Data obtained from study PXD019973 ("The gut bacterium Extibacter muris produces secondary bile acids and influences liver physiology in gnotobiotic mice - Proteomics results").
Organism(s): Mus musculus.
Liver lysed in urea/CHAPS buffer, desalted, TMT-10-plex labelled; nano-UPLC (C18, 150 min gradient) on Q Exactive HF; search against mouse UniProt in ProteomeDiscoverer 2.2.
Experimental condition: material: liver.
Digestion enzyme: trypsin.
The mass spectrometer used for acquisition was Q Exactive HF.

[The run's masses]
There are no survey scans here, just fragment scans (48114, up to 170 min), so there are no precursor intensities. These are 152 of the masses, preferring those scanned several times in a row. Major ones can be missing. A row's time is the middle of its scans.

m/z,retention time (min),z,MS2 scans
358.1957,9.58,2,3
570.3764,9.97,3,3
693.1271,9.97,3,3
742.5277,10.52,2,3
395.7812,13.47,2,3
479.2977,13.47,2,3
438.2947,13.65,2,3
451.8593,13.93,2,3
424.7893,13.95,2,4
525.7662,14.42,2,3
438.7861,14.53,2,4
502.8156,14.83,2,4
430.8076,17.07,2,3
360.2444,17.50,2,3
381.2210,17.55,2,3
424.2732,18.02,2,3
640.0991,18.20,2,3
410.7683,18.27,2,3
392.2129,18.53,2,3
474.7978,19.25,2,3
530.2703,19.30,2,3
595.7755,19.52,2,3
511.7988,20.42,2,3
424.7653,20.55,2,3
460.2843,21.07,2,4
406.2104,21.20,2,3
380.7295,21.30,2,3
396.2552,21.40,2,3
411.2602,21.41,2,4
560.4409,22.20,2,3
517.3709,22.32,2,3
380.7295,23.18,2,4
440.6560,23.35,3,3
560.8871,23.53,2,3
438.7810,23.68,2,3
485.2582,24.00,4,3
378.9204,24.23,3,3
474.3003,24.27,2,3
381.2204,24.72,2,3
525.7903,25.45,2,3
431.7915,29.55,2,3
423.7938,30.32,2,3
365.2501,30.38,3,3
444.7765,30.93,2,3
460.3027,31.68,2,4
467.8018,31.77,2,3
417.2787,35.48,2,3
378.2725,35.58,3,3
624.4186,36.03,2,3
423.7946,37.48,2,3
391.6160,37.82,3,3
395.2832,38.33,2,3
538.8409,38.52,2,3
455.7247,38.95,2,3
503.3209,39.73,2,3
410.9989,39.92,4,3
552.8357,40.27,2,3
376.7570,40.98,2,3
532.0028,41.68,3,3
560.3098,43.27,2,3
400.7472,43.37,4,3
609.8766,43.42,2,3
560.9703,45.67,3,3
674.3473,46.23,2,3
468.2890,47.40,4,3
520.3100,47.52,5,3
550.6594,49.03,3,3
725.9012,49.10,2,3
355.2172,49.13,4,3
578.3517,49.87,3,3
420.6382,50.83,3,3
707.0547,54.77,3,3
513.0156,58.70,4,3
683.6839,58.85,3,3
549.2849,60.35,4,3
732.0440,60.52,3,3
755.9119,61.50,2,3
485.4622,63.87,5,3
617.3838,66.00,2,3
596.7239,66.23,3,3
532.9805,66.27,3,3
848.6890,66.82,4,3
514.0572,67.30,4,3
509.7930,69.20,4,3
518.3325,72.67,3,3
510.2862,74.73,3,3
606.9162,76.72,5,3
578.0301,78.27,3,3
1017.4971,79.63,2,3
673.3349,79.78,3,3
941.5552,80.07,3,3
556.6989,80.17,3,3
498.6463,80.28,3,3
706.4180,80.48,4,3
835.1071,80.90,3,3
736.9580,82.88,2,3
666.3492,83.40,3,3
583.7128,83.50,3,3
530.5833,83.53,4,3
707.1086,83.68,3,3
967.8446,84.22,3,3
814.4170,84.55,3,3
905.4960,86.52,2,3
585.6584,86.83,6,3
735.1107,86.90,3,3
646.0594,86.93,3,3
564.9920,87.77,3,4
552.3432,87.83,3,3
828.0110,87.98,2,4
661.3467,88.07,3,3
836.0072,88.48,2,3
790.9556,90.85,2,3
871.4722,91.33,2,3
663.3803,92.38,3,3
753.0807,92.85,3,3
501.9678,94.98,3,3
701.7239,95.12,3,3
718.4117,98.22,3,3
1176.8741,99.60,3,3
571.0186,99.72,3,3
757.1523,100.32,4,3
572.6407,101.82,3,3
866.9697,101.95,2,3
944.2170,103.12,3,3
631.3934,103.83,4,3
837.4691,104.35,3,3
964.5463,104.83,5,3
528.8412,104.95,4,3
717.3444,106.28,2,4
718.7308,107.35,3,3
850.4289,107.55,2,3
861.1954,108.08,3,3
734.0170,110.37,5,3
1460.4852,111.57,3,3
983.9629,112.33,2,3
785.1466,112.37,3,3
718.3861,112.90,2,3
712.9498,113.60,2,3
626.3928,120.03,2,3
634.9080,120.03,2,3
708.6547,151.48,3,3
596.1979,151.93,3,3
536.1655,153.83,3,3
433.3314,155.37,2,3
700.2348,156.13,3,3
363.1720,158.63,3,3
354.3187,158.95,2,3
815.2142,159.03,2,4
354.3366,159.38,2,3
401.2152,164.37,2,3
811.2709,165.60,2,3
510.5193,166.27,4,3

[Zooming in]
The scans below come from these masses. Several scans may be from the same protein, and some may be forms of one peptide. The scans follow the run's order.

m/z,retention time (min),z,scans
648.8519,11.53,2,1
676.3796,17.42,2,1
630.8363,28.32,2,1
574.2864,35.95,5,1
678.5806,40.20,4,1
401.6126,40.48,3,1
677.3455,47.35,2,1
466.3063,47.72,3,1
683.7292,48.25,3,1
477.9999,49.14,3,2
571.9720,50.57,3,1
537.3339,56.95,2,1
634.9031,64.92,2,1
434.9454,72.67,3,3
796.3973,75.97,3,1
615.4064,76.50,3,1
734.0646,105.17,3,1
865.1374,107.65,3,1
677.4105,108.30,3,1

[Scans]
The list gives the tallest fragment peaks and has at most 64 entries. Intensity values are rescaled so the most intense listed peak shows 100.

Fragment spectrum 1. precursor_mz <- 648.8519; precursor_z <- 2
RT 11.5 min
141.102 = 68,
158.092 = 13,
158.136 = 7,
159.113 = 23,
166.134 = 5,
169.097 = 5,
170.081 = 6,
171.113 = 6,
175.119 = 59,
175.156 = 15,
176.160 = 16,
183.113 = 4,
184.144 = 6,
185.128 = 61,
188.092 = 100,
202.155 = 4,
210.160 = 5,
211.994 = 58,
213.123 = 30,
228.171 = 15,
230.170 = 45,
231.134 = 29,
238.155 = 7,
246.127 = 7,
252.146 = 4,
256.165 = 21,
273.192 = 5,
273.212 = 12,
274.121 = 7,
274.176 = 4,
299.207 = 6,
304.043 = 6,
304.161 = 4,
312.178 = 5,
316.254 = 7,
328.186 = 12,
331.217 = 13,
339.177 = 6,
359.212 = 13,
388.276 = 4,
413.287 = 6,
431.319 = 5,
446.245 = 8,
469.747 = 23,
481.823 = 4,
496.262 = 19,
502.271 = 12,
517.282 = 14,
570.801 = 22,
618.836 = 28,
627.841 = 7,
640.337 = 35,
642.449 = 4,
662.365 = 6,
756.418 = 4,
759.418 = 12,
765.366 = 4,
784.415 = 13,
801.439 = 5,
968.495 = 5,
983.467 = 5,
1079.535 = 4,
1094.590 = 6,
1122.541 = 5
Top candidate: (tmt)-ESAQRPSHR
Confidence: confident
Fragment matches:
158.092: y1-NH3
175.119: y1
230.170: tag ion
312.178: y2
331.217: a1
359.212: b1
446.245: b2
469.747: y8 2+
496.262: y4
517.282: b3
640.337: precursor-NH3 2+
784.415: b5-NH3
801.439: b5
968.495: b7-NH3

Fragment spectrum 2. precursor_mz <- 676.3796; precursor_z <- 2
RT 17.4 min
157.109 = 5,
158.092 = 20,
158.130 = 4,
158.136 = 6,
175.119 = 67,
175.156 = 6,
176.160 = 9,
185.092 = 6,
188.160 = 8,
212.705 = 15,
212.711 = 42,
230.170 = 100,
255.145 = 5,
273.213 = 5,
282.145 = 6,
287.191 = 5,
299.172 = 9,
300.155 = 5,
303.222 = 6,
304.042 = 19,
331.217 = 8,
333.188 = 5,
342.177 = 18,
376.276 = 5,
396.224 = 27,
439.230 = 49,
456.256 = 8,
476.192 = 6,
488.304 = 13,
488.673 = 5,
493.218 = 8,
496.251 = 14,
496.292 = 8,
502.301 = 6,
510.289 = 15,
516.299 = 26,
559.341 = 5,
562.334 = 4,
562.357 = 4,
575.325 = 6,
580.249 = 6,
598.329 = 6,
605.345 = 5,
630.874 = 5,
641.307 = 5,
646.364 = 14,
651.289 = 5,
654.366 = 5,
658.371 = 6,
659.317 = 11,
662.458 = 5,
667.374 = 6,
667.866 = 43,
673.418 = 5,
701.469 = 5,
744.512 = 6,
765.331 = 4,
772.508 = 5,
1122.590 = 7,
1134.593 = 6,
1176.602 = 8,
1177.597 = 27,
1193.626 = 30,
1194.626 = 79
Top candidate: (tmt)-K(tmt)NASC(cam)GTR
Confidence: confident
Fragment matches:
157.109: y1-H2O
158.092: y1-NH3
175.119: y1
230.170: tag ion
333.188: y3
476.192: y4-NH3
493.218: y4
510.289: b5 2+
580.249: y5
651.289: y6
667.374: precursor-H2O 2+
667.866: precursor-NH3 2+
701.469: b2
744.512: a3
765.331: y7
772.508: b3

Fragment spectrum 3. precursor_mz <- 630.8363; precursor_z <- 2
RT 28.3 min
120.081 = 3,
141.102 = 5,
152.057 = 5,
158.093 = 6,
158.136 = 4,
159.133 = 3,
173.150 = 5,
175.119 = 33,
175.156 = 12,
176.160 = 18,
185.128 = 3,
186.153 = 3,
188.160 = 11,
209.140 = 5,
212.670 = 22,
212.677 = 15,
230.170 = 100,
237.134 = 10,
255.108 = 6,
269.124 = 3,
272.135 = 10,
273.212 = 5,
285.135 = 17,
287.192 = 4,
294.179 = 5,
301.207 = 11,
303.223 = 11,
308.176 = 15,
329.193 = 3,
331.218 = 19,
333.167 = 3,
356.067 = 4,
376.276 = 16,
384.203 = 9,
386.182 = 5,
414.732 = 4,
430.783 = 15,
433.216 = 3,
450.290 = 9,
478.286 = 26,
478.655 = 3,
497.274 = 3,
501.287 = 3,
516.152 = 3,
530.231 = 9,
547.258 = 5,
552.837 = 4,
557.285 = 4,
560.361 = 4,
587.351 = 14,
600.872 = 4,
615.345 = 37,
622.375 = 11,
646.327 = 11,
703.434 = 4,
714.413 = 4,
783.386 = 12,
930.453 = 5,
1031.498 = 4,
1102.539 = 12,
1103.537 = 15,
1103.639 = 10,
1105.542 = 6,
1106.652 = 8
Top candidate: (tmt)-TFHVNSGNR
Confidence: confident
Fragment matches:
120.081: F immonium
158.093: y1-NH3
175.119: y1
230.170: tag ion
272.135: y2-NH3
303.223: a1
331.218: b1
384.203: internal-FHV
414.732: b5 2+
433.216: y4
450.290: a2
478.286: b2
530.231: y5-NH3
547.258: y5
587.351: a3
615.345: b3
646.327: y6
714.413: b4
783.386: y7
930.453: y8

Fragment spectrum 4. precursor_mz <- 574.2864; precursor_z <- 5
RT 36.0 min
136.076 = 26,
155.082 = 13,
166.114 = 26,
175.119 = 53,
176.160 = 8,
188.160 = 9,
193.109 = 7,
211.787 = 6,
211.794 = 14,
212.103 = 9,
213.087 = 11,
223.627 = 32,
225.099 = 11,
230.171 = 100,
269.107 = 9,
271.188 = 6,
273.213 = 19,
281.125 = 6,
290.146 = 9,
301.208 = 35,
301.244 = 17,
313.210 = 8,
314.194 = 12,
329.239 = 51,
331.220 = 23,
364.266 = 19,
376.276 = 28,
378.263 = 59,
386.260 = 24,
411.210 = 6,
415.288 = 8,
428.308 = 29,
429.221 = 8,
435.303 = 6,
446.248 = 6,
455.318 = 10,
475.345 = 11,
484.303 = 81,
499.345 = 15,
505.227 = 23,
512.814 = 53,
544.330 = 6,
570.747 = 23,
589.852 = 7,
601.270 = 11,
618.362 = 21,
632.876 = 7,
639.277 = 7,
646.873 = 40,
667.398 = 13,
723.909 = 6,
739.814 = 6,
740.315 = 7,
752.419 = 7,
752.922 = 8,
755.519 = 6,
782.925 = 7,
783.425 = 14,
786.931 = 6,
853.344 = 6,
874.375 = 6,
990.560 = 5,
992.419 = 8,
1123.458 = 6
Top candidate: (tmt)-APK(tmt)PDGPGGGPGGSHMGGNYGDDRR
Confidence: confident
Fragment matches:
136.076: Y immonium
155.082: internal-GP
166.114: y2 2+
175.119: y1
212.103: internal-GPG
213.087: internal-PD
223.627: y3 2+
225.099: internal-SH
230.171: tag ion
269.107: internal-HM
273.213: a1
301.208: b1
313.210: y2-H2O
314.194: y2-NH3
331.220: y2
378.263: b3 2+
429.221: y3-NH3
446.248: y3
455.318: internal-PK(tmt)
484.303: b5 2+
505.227: y9 2+
512.814: b6 2+
570.747: y10 2+
589.852: b8 2+
601.270: y5-NH3
618.362: b9 2+
639.277: y11 2+
646.873: b10 2+
667.398: internal-PK(tmt)PD
723.909: b12 2+
739.814: y14 2+
740.315: y14 2+ isotope
752.419: b13 2+
752.922: b13 2+ isotope
755.519: b3
786.931: b14-H2O 2+
992.419: y9-NH3
1123.458: y10-NH3

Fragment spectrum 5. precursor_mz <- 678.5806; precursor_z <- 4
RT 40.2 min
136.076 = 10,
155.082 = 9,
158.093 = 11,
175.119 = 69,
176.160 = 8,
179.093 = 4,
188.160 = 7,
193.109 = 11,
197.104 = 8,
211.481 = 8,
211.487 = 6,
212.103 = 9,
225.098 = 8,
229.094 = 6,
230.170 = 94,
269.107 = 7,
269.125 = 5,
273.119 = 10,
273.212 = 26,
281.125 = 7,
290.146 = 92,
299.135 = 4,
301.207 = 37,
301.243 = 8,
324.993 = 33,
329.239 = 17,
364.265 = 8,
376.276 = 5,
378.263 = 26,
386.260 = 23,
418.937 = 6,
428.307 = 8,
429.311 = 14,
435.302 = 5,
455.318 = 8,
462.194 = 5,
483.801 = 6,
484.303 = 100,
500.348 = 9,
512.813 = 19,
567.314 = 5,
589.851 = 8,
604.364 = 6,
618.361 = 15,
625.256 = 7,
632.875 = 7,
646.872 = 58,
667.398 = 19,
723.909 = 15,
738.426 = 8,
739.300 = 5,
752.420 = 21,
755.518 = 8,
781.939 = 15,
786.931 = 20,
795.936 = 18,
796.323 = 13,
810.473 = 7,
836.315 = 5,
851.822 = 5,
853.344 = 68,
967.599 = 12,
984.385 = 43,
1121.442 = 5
Against scan 4, the neutral mass is about 156.10 Da lighter. The peaks in common include that scan's b5 2+, b6 2+, b8 2+, b9 2+, b10 2+, b12 2+, b13 2+ and y1. Shifted by that mass: scan 4's y3 to 290.146 (y2 here).
Top candidate: (tmt)-APK(tmt)PDGPGGGPGGSHMGGNYGDDR
Confidence: confident
Fragment matches:
136.076: Y immonium
155.082: internal-GP
158.093: y1-NH3
175.119: y1
197.104: internal-SH-CO
212.103: internal-GPG
225.098: internal-SH
229.094: internal-GGN
230.170: tag ion
269.107: internal-HM
269.125: internal-GPGG
273.119: y2-NH3
273.212: a1
290.146: y2
299.135: internal-PGGS
301.207: b1
378.263: b3 2+
455.318: internal-PK(tmt)
462.194: y4
484.303: b5 2+
512.813: b6 2+
589.851: b8 2+
618.361: b9 2+
625.256: y5
646.872: b10 2+
667.398: internal-PK(tmt)PD
723.909: b12 2+
739.300: y6
752.420: b13 2+
755.518: b3
786.931: b14-H2O 2+
795.936: b14 2+
796.323: y7
836.315: y8-NH3
853.344: y8
967.599: b5
984.385: y9
1121.442: y10

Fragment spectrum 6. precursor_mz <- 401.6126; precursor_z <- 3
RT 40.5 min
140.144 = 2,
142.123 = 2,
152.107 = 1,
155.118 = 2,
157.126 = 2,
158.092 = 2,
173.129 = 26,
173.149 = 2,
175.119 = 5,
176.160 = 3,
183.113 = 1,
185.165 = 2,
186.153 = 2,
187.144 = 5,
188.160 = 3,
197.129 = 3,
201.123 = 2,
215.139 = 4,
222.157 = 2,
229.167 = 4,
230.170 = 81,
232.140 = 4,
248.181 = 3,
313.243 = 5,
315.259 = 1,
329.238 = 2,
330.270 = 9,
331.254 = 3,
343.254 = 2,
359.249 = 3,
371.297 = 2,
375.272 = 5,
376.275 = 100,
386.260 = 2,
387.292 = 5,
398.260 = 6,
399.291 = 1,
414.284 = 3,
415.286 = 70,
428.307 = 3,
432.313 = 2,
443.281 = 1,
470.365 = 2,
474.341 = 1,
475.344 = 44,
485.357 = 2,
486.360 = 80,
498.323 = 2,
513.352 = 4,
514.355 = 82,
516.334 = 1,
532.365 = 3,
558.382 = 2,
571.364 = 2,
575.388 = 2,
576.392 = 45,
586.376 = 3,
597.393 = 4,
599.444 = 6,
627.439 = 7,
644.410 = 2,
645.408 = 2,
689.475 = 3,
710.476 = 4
Top candidate: K(tmt)GVITVK(tmt)
Confidence: likely
Fragment matches:
173.129: internal-TV-CO
183.113: internal-TV-H2O
187.144: internal-IT-CO
197.129: internal-IT-H2O
201.123: internal-TV
215.139: internal-IT
230.170: tag ion
330.270: a1
359.249: y1-NH3
376.275: y1
386.260: y5-NH3 2+
387.292: a2
398.260: b2-NH3
414.284: b6 2+
415.286: b2
475.344: y2
486.360: a3
514.355: b3
558.382: y3-H2O
576.392: y3
599.444: a4
627.439: b4
689.475: y4
710.476: b5-H2O

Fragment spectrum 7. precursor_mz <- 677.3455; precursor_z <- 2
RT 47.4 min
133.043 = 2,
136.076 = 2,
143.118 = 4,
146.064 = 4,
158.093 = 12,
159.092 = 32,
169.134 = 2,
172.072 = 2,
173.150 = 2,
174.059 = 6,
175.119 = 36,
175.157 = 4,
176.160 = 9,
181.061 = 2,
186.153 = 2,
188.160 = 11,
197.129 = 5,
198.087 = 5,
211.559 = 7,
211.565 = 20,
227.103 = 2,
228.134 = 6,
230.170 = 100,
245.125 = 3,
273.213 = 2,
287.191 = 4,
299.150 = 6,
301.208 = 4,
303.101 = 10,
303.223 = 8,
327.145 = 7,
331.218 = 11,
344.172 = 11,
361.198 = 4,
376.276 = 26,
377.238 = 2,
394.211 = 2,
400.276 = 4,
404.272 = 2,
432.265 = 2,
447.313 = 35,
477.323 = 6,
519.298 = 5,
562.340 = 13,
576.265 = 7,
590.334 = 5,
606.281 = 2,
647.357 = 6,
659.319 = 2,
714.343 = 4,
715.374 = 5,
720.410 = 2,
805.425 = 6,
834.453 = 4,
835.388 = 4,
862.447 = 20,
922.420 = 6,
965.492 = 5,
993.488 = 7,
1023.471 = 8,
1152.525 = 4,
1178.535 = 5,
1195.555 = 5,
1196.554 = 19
Top candidate: (tmt)-TTSAGTGGMWR
Confidence: confident
Fragment matches:
158.093: y1-NH3
159.092: W immonium
175.119: y1
230.170: tag ion
303.223: a1
331.218: b1
344.172: y2-NH3
361.198: y2
404.272: a2
432.265: b2
519.298: b3
562.340: a4
590.334: b4
606.281: y5
647.357: b5
805.425: b7
834.453: a8
835.388: y8
862.447: b8
922.420: y9
965.492: a9
993.488: b9
1023.471: y10

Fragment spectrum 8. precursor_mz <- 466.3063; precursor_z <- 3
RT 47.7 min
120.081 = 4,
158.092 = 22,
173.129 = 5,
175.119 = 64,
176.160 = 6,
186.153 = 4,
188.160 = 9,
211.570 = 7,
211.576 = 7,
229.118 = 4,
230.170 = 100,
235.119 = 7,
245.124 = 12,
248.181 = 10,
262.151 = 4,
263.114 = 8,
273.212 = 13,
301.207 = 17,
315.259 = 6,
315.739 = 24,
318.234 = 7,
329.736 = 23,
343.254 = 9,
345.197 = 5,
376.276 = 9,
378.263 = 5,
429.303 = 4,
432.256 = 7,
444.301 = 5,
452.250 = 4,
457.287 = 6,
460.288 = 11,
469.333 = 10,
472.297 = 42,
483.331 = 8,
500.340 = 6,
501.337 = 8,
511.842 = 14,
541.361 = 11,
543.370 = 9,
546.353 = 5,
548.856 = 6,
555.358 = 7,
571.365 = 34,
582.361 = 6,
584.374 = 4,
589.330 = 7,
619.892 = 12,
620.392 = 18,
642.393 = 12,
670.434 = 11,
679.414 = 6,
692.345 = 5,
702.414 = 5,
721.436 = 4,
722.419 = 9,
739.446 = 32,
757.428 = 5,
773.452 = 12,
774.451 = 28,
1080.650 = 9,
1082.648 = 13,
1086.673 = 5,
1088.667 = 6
Top candidate: (tmt)-AK(tmt)PPLGSLR
Confidence: confident
Fragment matches:
158.092: y1-NH3
175.119: y1
230.170: tag ion
273.212: a1
301.207: b1
329.736: b2 2+
378.263: b3 2+
432.256: y4
452.250: internal-PPLGS
483.331: b5 2+
511.842: b6 2+
546.353: b7-H2O 2+
548.856: y8 2+
555.358: b7 2+
642.393: y6
721.436: y7-H2O
722.419: y7-NH3
739.446: y7

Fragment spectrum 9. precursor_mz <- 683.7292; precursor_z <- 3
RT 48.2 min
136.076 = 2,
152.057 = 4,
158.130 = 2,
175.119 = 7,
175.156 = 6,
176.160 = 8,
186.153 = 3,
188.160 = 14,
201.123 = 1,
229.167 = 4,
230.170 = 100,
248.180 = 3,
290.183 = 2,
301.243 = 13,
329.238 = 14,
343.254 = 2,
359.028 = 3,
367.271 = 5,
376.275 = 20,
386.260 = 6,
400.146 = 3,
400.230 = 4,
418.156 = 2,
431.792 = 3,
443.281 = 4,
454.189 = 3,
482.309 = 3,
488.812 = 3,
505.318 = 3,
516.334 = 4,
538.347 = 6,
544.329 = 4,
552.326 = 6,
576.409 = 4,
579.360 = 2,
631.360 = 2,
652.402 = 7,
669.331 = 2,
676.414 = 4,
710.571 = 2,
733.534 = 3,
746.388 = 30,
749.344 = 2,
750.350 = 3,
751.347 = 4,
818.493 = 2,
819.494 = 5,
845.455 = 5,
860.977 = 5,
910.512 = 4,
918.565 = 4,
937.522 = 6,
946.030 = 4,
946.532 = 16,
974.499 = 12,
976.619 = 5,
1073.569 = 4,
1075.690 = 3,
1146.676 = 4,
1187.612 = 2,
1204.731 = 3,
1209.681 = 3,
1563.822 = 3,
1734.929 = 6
Top candidate: (tmt)-VGGTSDVEVNEK(tmt)K(tmt)
Confidence: confident
Fragment matches:
230.170: tag ion
301.243: a1
329.238: b1
367.271: y2 2+
376.275: y1
386.260: b2
431.792: y3 2+
443.281: b3
488.812: y4 2+
516.334: a4
538.347: y5 2+
544.329: b4
631.360: b5
652.402: y7 2+
733.534: y2
746.388: b6
845.455: b7
860.977: y12 2+
974.499: b8
976.619: y4
1073.569: b9
1075.690: y5
1187.612: b10
1204.731: y6

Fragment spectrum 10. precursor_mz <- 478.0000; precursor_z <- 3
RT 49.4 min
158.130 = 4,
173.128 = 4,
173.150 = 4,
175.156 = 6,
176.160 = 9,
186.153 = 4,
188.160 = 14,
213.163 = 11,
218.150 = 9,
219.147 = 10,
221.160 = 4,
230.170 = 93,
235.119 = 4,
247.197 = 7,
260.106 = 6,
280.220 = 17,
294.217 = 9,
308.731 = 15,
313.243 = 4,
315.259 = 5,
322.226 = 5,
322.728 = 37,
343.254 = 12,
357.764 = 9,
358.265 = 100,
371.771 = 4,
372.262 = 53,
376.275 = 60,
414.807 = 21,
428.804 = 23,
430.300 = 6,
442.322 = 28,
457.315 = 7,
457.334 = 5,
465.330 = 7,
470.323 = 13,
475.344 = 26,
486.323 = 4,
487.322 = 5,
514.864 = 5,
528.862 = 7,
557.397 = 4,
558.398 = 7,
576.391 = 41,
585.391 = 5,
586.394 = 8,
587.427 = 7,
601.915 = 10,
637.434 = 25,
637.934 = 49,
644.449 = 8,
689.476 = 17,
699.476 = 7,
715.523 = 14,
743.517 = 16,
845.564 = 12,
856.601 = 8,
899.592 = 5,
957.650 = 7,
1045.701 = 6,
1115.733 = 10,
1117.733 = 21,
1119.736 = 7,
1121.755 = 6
Top candidate: (tmt)-K(tmt)GVITVK(tmt)
Confidence: confident
Fragment matches:
230.170: tag ion
294.217: b1 2+
322.728: b2 2+
358.265: y1-H2O
372.262: b3 2+
376.275: y1
428.804: b4 2+
457.334: y2-H2O
470.323: b5-H2O 2+
475.344: y2
528.862: b6 2+
576.391: y3
587.427: b1
644.449: b2
689.476: y4
715.523: a3
743.517: b3
845.564: y6
856.601: b4
957.650: b5

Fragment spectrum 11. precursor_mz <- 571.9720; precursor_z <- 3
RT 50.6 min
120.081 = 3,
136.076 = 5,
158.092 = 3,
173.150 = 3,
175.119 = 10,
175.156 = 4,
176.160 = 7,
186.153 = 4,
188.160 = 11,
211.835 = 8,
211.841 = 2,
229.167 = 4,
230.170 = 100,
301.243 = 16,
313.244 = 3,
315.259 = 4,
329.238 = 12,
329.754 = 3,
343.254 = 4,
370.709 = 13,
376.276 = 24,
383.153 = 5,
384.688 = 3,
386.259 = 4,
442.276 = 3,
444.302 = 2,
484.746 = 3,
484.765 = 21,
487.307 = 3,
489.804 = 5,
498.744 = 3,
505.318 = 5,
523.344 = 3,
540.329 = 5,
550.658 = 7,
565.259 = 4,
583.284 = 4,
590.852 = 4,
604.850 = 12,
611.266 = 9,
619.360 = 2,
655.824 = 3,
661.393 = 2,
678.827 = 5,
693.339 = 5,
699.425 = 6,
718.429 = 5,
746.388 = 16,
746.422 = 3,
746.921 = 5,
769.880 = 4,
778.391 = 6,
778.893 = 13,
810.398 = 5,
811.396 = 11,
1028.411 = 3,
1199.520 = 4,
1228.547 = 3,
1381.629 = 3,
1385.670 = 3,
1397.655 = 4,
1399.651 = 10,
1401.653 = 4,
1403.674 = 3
Relative to scan 9, the neutral mass is about 335.27 Da lighter. Shared peaks include that scan's b1, b2, b6 and y1. Shifted by that mass, divided by the ion's charge: scan 9's y7 2+ to 484.765 (y6 2+ here), y12 2+ to 693.339 (y11 2+ here).
Top candidate: (tmt)-VGGTSDVEVNEK(tmt) + a sodium ion in place of a proton (+21.982 Da) (site open)
Confidence: probable
Fragment matches:
230.170: tag ion
301.243: a1
329.238: b1
376.276: y1
386.259: b2
484.765: y6 2+
487.307: y2-H2O
505.318: y2
619.360: y3
655.824: y10-H2O 2+
693.339: y11 2+
718.429: y4
746.388: b6
1385.670: y11

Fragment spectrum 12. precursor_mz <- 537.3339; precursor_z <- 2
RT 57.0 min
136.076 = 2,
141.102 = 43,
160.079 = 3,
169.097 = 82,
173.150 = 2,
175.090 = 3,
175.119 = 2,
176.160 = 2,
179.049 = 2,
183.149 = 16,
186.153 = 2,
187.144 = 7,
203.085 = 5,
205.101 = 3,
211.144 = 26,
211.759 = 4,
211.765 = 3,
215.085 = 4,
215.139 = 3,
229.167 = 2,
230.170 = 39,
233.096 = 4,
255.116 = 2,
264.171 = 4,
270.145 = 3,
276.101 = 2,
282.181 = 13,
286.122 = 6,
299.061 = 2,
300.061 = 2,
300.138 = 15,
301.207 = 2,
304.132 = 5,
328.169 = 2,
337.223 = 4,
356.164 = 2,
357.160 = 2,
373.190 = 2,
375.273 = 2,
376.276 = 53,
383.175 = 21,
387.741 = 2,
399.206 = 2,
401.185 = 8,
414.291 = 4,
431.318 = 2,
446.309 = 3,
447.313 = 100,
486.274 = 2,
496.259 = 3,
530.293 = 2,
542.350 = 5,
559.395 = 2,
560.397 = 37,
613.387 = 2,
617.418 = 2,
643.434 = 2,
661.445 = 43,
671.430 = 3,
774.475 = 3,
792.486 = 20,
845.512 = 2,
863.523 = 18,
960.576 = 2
Top candidate: IPAMTIAK(tmt)
Confidence: confident
Fragment matches:
141.102: internal-PA-CO
169.097: internal-PA
175.090: internal-AM-CO
183.149: a2
187.144: internal-TI-CO
203.085: internal-AM
205.101: internal-MT-CO
211.144: b2
215.085: internal-MT-H2O
215.139: internal-TI
230.170: tag ion
233.096: internal-MT
264.171: b3-H2O
282.181: b3
286.122: internal-AMT-H2O
300.138: internal-PAM
304.132: internal-AMT
376.276: y1
387.741: y5-H2O 2+
401.185: internal-PAMT
447.313: y2
496.259: b5-H2O
560.397: y3
643.434: y4-H2O
661.445: y4
774.475: y5-H2O
792.486: y5
845.512: y6-H2O
863.523: y6
960.576: y7

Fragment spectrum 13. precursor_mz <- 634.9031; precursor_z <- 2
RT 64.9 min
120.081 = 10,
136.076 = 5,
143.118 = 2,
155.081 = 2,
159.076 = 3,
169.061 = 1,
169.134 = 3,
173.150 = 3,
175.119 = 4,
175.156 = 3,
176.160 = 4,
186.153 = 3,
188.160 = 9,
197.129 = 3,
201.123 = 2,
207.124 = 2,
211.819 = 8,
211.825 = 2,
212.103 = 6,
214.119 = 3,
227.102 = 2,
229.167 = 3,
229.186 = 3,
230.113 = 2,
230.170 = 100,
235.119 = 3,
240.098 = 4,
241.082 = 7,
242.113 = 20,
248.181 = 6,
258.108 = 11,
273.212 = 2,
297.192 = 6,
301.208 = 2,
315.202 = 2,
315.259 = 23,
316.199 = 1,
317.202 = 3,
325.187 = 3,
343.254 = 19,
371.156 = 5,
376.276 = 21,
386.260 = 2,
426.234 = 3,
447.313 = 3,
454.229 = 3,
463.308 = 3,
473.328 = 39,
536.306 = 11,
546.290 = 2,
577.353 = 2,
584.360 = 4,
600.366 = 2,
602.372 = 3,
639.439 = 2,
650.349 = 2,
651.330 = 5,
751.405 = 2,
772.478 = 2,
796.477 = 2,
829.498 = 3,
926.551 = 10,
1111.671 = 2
Top candidate: (tmt)-LPGGLEPK(tmt)
Confidence: confident
Fragment matches:
212.103: internal-PGG
230.170: tag ion
315.259: a1
325.187: internal-PGGL
343.254: b1
376.276: y1
454.229: internal-PGGLE
473.328: y2
584.360: y3-H2O
602.372: y3
772.478: y5
796.477: b6
829.498: y6
926.551: y7

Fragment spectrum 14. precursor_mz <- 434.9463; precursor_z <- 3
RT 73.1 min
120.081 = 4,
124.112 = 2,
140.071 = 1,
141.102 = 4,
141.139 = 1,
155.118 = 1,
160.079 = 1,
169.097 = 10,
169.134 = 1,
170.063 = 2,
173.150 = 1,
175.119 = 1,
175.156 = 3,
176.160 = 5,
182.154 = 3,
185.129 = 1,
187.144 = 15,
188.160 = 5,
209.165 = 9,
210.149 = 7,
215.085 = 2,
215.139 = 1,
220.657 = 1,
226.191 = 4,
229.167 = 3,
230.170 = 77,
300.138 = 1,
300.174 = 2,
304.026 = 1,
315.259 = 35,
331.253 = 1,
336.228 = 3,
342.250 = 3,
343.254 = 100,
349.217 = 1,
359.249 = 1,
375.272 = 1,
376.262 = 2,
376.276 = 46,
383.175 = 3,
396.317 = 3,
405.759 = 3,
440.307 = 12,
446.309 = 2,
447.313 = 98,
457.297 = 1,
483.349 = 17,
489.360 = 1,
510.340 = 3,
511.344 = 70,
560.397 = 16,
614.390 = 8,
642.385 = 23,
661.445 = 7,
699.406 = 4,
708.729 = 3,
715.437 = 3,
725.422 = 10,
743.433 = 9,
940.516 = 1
Against scan 12, this peptide measures about 229.16 Da heavier. Recurring here: scan 12's y1, y2, y3 and y4. Shifted by that mass: scan 12's b2 to 440.307, b3 to 511.344.
Top candidate: (tmt)-IPAMTIAK(tmt)
Confidence: confident
Fragment matches:
141.102: internal-PA-CO
169.097: internal-PA
185.129: internal-IA
187.144: internal-TI-CO
215.139: internal-TI
230.170: tag ion
300.138: internal-PAM
315.259: a1
343.254: b1
359.249: y1-NH3
376.276: y1
440.307: b2
447.313: y2
483.349: a3
511.344: b3
560.397: y3
614.390: a4
642.385: b4
661.445: y4
715.437: a5
725.422: b5-H2O
743.433: b5

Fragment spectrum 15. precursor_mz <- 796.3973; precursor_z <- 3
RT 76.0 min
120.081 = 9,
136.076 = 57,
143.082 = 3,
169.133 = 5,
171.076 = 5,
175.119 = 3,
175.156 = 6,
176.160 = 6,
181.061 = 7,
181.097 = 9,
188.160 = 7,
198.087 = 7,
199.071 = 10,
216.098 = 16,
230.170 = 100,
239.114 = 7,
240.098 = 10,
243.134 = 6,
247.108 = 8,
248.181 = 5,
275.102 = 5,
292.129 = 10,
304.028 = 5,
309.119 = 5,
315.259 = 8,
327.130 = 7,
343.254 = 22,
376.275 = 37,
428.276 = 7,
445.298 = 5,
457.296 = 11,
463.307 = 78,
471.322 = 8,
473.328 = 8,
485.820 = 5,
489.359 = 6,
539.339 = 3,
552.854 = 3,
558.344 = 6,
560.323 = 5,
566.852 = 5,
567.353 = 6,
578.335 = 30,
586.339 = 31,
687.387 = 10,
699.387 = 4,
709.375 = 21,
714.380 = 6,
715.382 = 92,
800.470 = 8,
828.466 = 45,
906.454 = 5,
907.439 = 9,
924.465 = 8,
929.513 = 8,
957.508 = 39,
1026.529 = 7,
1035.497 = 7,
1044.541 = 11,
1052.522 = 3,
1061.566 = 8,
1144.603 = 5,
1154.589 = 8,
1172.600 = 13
Top candidate: (tmt)-INEELESQYQQSMDSK(tmt)
Confidence: confident
Fragment matches:
136.076: Y immonium
198.087: internal-SQ-H2O
216.098: internal-SQ
230.170: tag ion
243.134: internal-EL
292.129: internal-QY
315.259: a1
343.254: b1
376.275: y1
445.298: y2-H2O
457.296: b2
463.307: y2
558.344: a3
560.323: y3-H2O
578.335: y3
586.339: b3
687.387: a4
709.375: y4
715.382: b4
800.470: a5
828.466: b5
906.454: y6-H2O
907.439: y6-NH3
924.465: y6
929.513: a6
957.508: b6
1026.529: b7-H2O
1035.497: y7-NH3
1044.541: b7
1052.522: y7
1144.603: a8
1154.589: b8-H2O
1172.600: b8

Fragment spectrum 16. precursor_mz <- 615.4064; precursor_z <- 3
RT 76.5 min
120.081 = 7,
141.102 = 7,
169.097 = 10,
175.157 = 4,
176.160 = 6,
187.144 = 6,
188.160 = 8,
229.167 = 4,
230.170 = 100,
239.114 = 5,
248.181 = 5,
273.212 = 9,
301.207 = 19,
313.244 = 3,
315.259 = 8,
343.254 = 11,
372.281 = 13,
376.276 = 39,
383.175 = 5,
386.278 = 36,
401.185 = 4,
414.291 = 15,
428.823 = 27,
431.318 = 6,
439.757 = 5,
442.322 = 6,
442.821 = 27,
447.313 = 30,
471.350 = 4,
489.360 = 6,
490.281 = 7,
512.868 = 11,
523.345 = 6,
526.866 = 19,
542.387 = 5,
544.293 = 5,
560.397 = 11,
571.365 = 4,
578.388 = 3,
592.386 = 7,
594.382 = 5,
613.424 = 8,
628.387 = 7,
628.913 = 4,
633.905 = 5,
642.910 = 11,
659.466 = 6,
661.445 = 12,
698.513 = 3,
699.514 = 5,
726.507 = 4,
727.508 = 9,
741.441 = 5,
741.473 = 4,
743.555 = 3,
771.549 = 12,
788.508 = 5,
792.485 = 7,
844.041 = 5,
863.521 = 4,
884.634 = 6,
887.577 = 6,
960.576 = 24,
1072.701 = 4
Relative to scan 14, the neutral mass is about 541.38 Da heavier. Shared peaks include that scan's y1, y2, y3 and y4. Shifted by that mass: that scan's b1 to 884.634 (b4 here).
Top candidate: (tmt)-ALK(tmt)IPAMTIAK(tmt)
Confidence: confident
Fragment matches:
141.102: internal-PA-CO
169.097: internal-PA
230.170: tag ion
273.212: a1
301.207: b1
376.276: y1
386.278: b3 2+
401.185: internal-PAMT
414.291: b2
442.821: b4 2+
447.313: y2
471.350: internal-LK(tmt)
526.866: b6 2+
542.387: y3-H2O
560.397: y3
592.386: b7 2+
633.905: b8-H2O 2+
642.910: b8 2+
661.445: y4
743.555: a3
771.549: b3
792.485: y5
863.521: y6
884.634: b4
960.576: y7

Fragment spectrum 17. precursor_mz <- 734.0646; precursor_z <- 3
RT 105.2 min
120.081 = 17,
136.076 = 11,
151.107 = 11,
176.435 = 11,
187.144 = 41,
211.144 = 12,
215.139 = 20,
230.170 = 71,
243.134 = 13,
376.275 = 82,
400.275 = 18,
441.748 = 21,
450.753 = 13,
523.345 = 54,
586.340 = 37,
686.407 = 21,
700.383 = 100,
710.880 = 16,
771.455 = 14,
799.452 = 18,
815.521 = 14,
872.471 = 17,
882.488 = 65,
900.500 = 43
Top candidate: (tmt)-GLGENVTIESVADYFK(tmt)
Confidence: confident
Fragment matches:
120.081: F immonium
136.076: Y immonium
187.144: internal-TI-CO
215.139: internal-TI
230.170: tag ion
243.134: internal-IE
376.275: y1
400.275: b2
523.345: y2
586.340: b4
686.407: y3
700.383: b5
771.455: a6
799.452: b6
872.471: y5
882.488: b7-H2O
900.500: b7

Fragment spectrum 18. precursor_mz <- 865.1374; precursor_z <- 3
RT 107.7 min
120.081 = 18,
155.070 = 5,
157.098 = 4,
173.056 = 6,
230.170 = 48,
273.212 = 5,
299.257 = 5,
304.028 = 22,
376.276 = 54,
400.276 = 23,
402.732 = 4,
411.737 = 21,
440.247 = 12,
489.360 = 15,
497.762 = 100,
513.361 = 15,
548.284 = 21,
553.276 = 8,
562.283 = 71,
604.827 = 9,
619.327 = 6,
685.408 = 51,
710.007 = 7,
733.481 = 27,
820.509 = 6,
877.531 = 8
Top candidate: (tmt)-AVIGDHGDEIFSVFGSPFLK(tmt)
Confidence: confident
Fragment matches:
120.081: F immonium
173.056: internal-GD
230.170: tag ion
273.212: a1
376.276: y1
400.276: b2
402.732: b6-H2O 2+
411.737: b6 2+
440.247: b7 2+
489.360: y2
497.762: b8 2+
513.361: b3
553.276: b9-H2O 2+
562.283: b9 2+
685.408: b5
733.481: y4
820.509: y5
877.531: y6

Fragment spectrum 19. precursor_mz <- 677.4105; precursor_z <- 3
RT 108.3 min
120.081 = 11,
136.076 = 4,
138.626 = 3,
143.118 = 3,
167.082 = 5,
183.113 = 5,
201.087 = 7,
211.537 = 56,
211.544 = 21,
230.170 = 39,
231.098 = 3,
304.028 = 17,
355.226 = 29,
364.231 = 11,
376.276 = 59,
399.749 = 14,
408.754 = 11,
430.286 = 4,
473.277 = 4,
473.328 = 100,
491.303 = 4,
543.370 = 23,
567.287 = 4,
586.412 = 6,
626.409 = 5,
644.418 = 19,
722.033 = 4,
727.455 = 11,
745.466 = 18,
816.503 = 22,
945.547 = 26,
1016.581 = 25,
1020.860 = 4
Top candidate: (tmt)-SLLTTAEAVVTEIPK(tmt)
Confidence: confident
Fragment matches:
201.087: internal-AE
230.170: tag ion
231.098: internal-TE
376.276: y1
399.749: y5-H2O 2+
408.754: y5 2+
430.286: b2
473.328: y2
543.370: b3
586.412: y3
626.409: b4-H2O
644.418: b4
727.455: b5-H2O
745.466: b5
816.503: b6
945.547: b7
1016.581: b8

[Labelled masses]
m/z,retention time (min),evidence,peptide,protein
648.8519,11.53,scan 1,(tmt)-ESAQRPSHR,Ces1d
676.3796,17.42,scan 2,(tmt)-K(tmt)NASC(cam)GTR,Sec61b
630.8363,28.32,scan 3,(tmt)-TFHVNSGNR,Pzp
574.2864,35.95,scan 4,(tmt)-APK(tmt)PDGPGGGPGGSHMGGNYGDDRR,Fus
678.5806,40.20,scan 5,(tmt)-APK(tmt)PDGPGGGPGGSHMGGNYGDDR,Fus
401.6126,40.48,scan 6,K(tmt)GVITVK(tmt) (uncertain),"Hspd1, if the peptide is right"
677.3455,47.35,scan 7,(tmt)-TTSAGTGGMWR,Sec61b
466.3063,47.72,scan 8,(tmt)-AK(tmt)PPLGSLR,Ces1d (or a close relative)
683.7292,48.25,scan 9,(tmt)-VGGTSDVEVNEK(tmt)K(tmt),Hspd1
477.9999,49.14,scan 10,(tmt)-K(tmt)GVITVK(tmt),Hspd1
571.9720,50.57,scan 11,"(tmt)-VGGTSDVEVNEK(tmt), carrying a sodium ion in place of a proton (+21.982 Da) at an undetermined site",Hspd1
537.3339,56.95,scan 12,IPAMTIAK(tmt),Hspd1
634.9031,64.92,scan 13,(tmt)-LPGGLEPK(tmt),Igfbp4
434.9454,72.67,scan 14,(tmt)-IPAMTIAK(tmt),Hspd1
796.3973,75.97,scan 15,(tmt)-INEELESQYQQSMDSK(tmt),Smap
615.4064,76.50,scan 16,(tmt)-ALK(tmt)IPAMTIAK(tmt),Hspd1
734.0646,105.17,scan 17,(tmt)-GLGENVTIESVADYFK(tmt),Fus
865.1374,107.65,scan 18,(tmt)-AVIGDHGDEIFSVFGSPFLK(tmt),Ces1d
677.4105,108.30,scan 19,(tmt)-SLLTTAEAVVTEIPK(tmt),Hspd1

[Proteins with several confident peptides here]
- Scans 1, 8 and 18: 3 peptides of Carboxylesterase 1D (Ces1d, Q8VCT4). These scans cover residues 56-64, 461-480 and 552-560 of its 565 residues. 1 of the peptides could also come from a close relative.
- Scans 2 and 7: 2 peptides of Protein transport protein Sec61 subunit beta (Sec61b, Q9CQS8). These scans cover residues 35-42 and 47-57 of its 96 residues.
- Scans 4, 5 and 17: 3 peptides of RNA-binding protein FUS (Fus, P56959). These scans cover residues 284-299 and 442-466 of its 518 residues.
- Scans 9, 10, 11, 12, 14, 16 and 19: 6 peptides of 60 kDa heat shock protein, mitochondrial (Hspd1, P63038). These scans cover residues 196-202, 406-418, 471-481 and 537-551 of its 573 residues. Scan 6 may belong here too.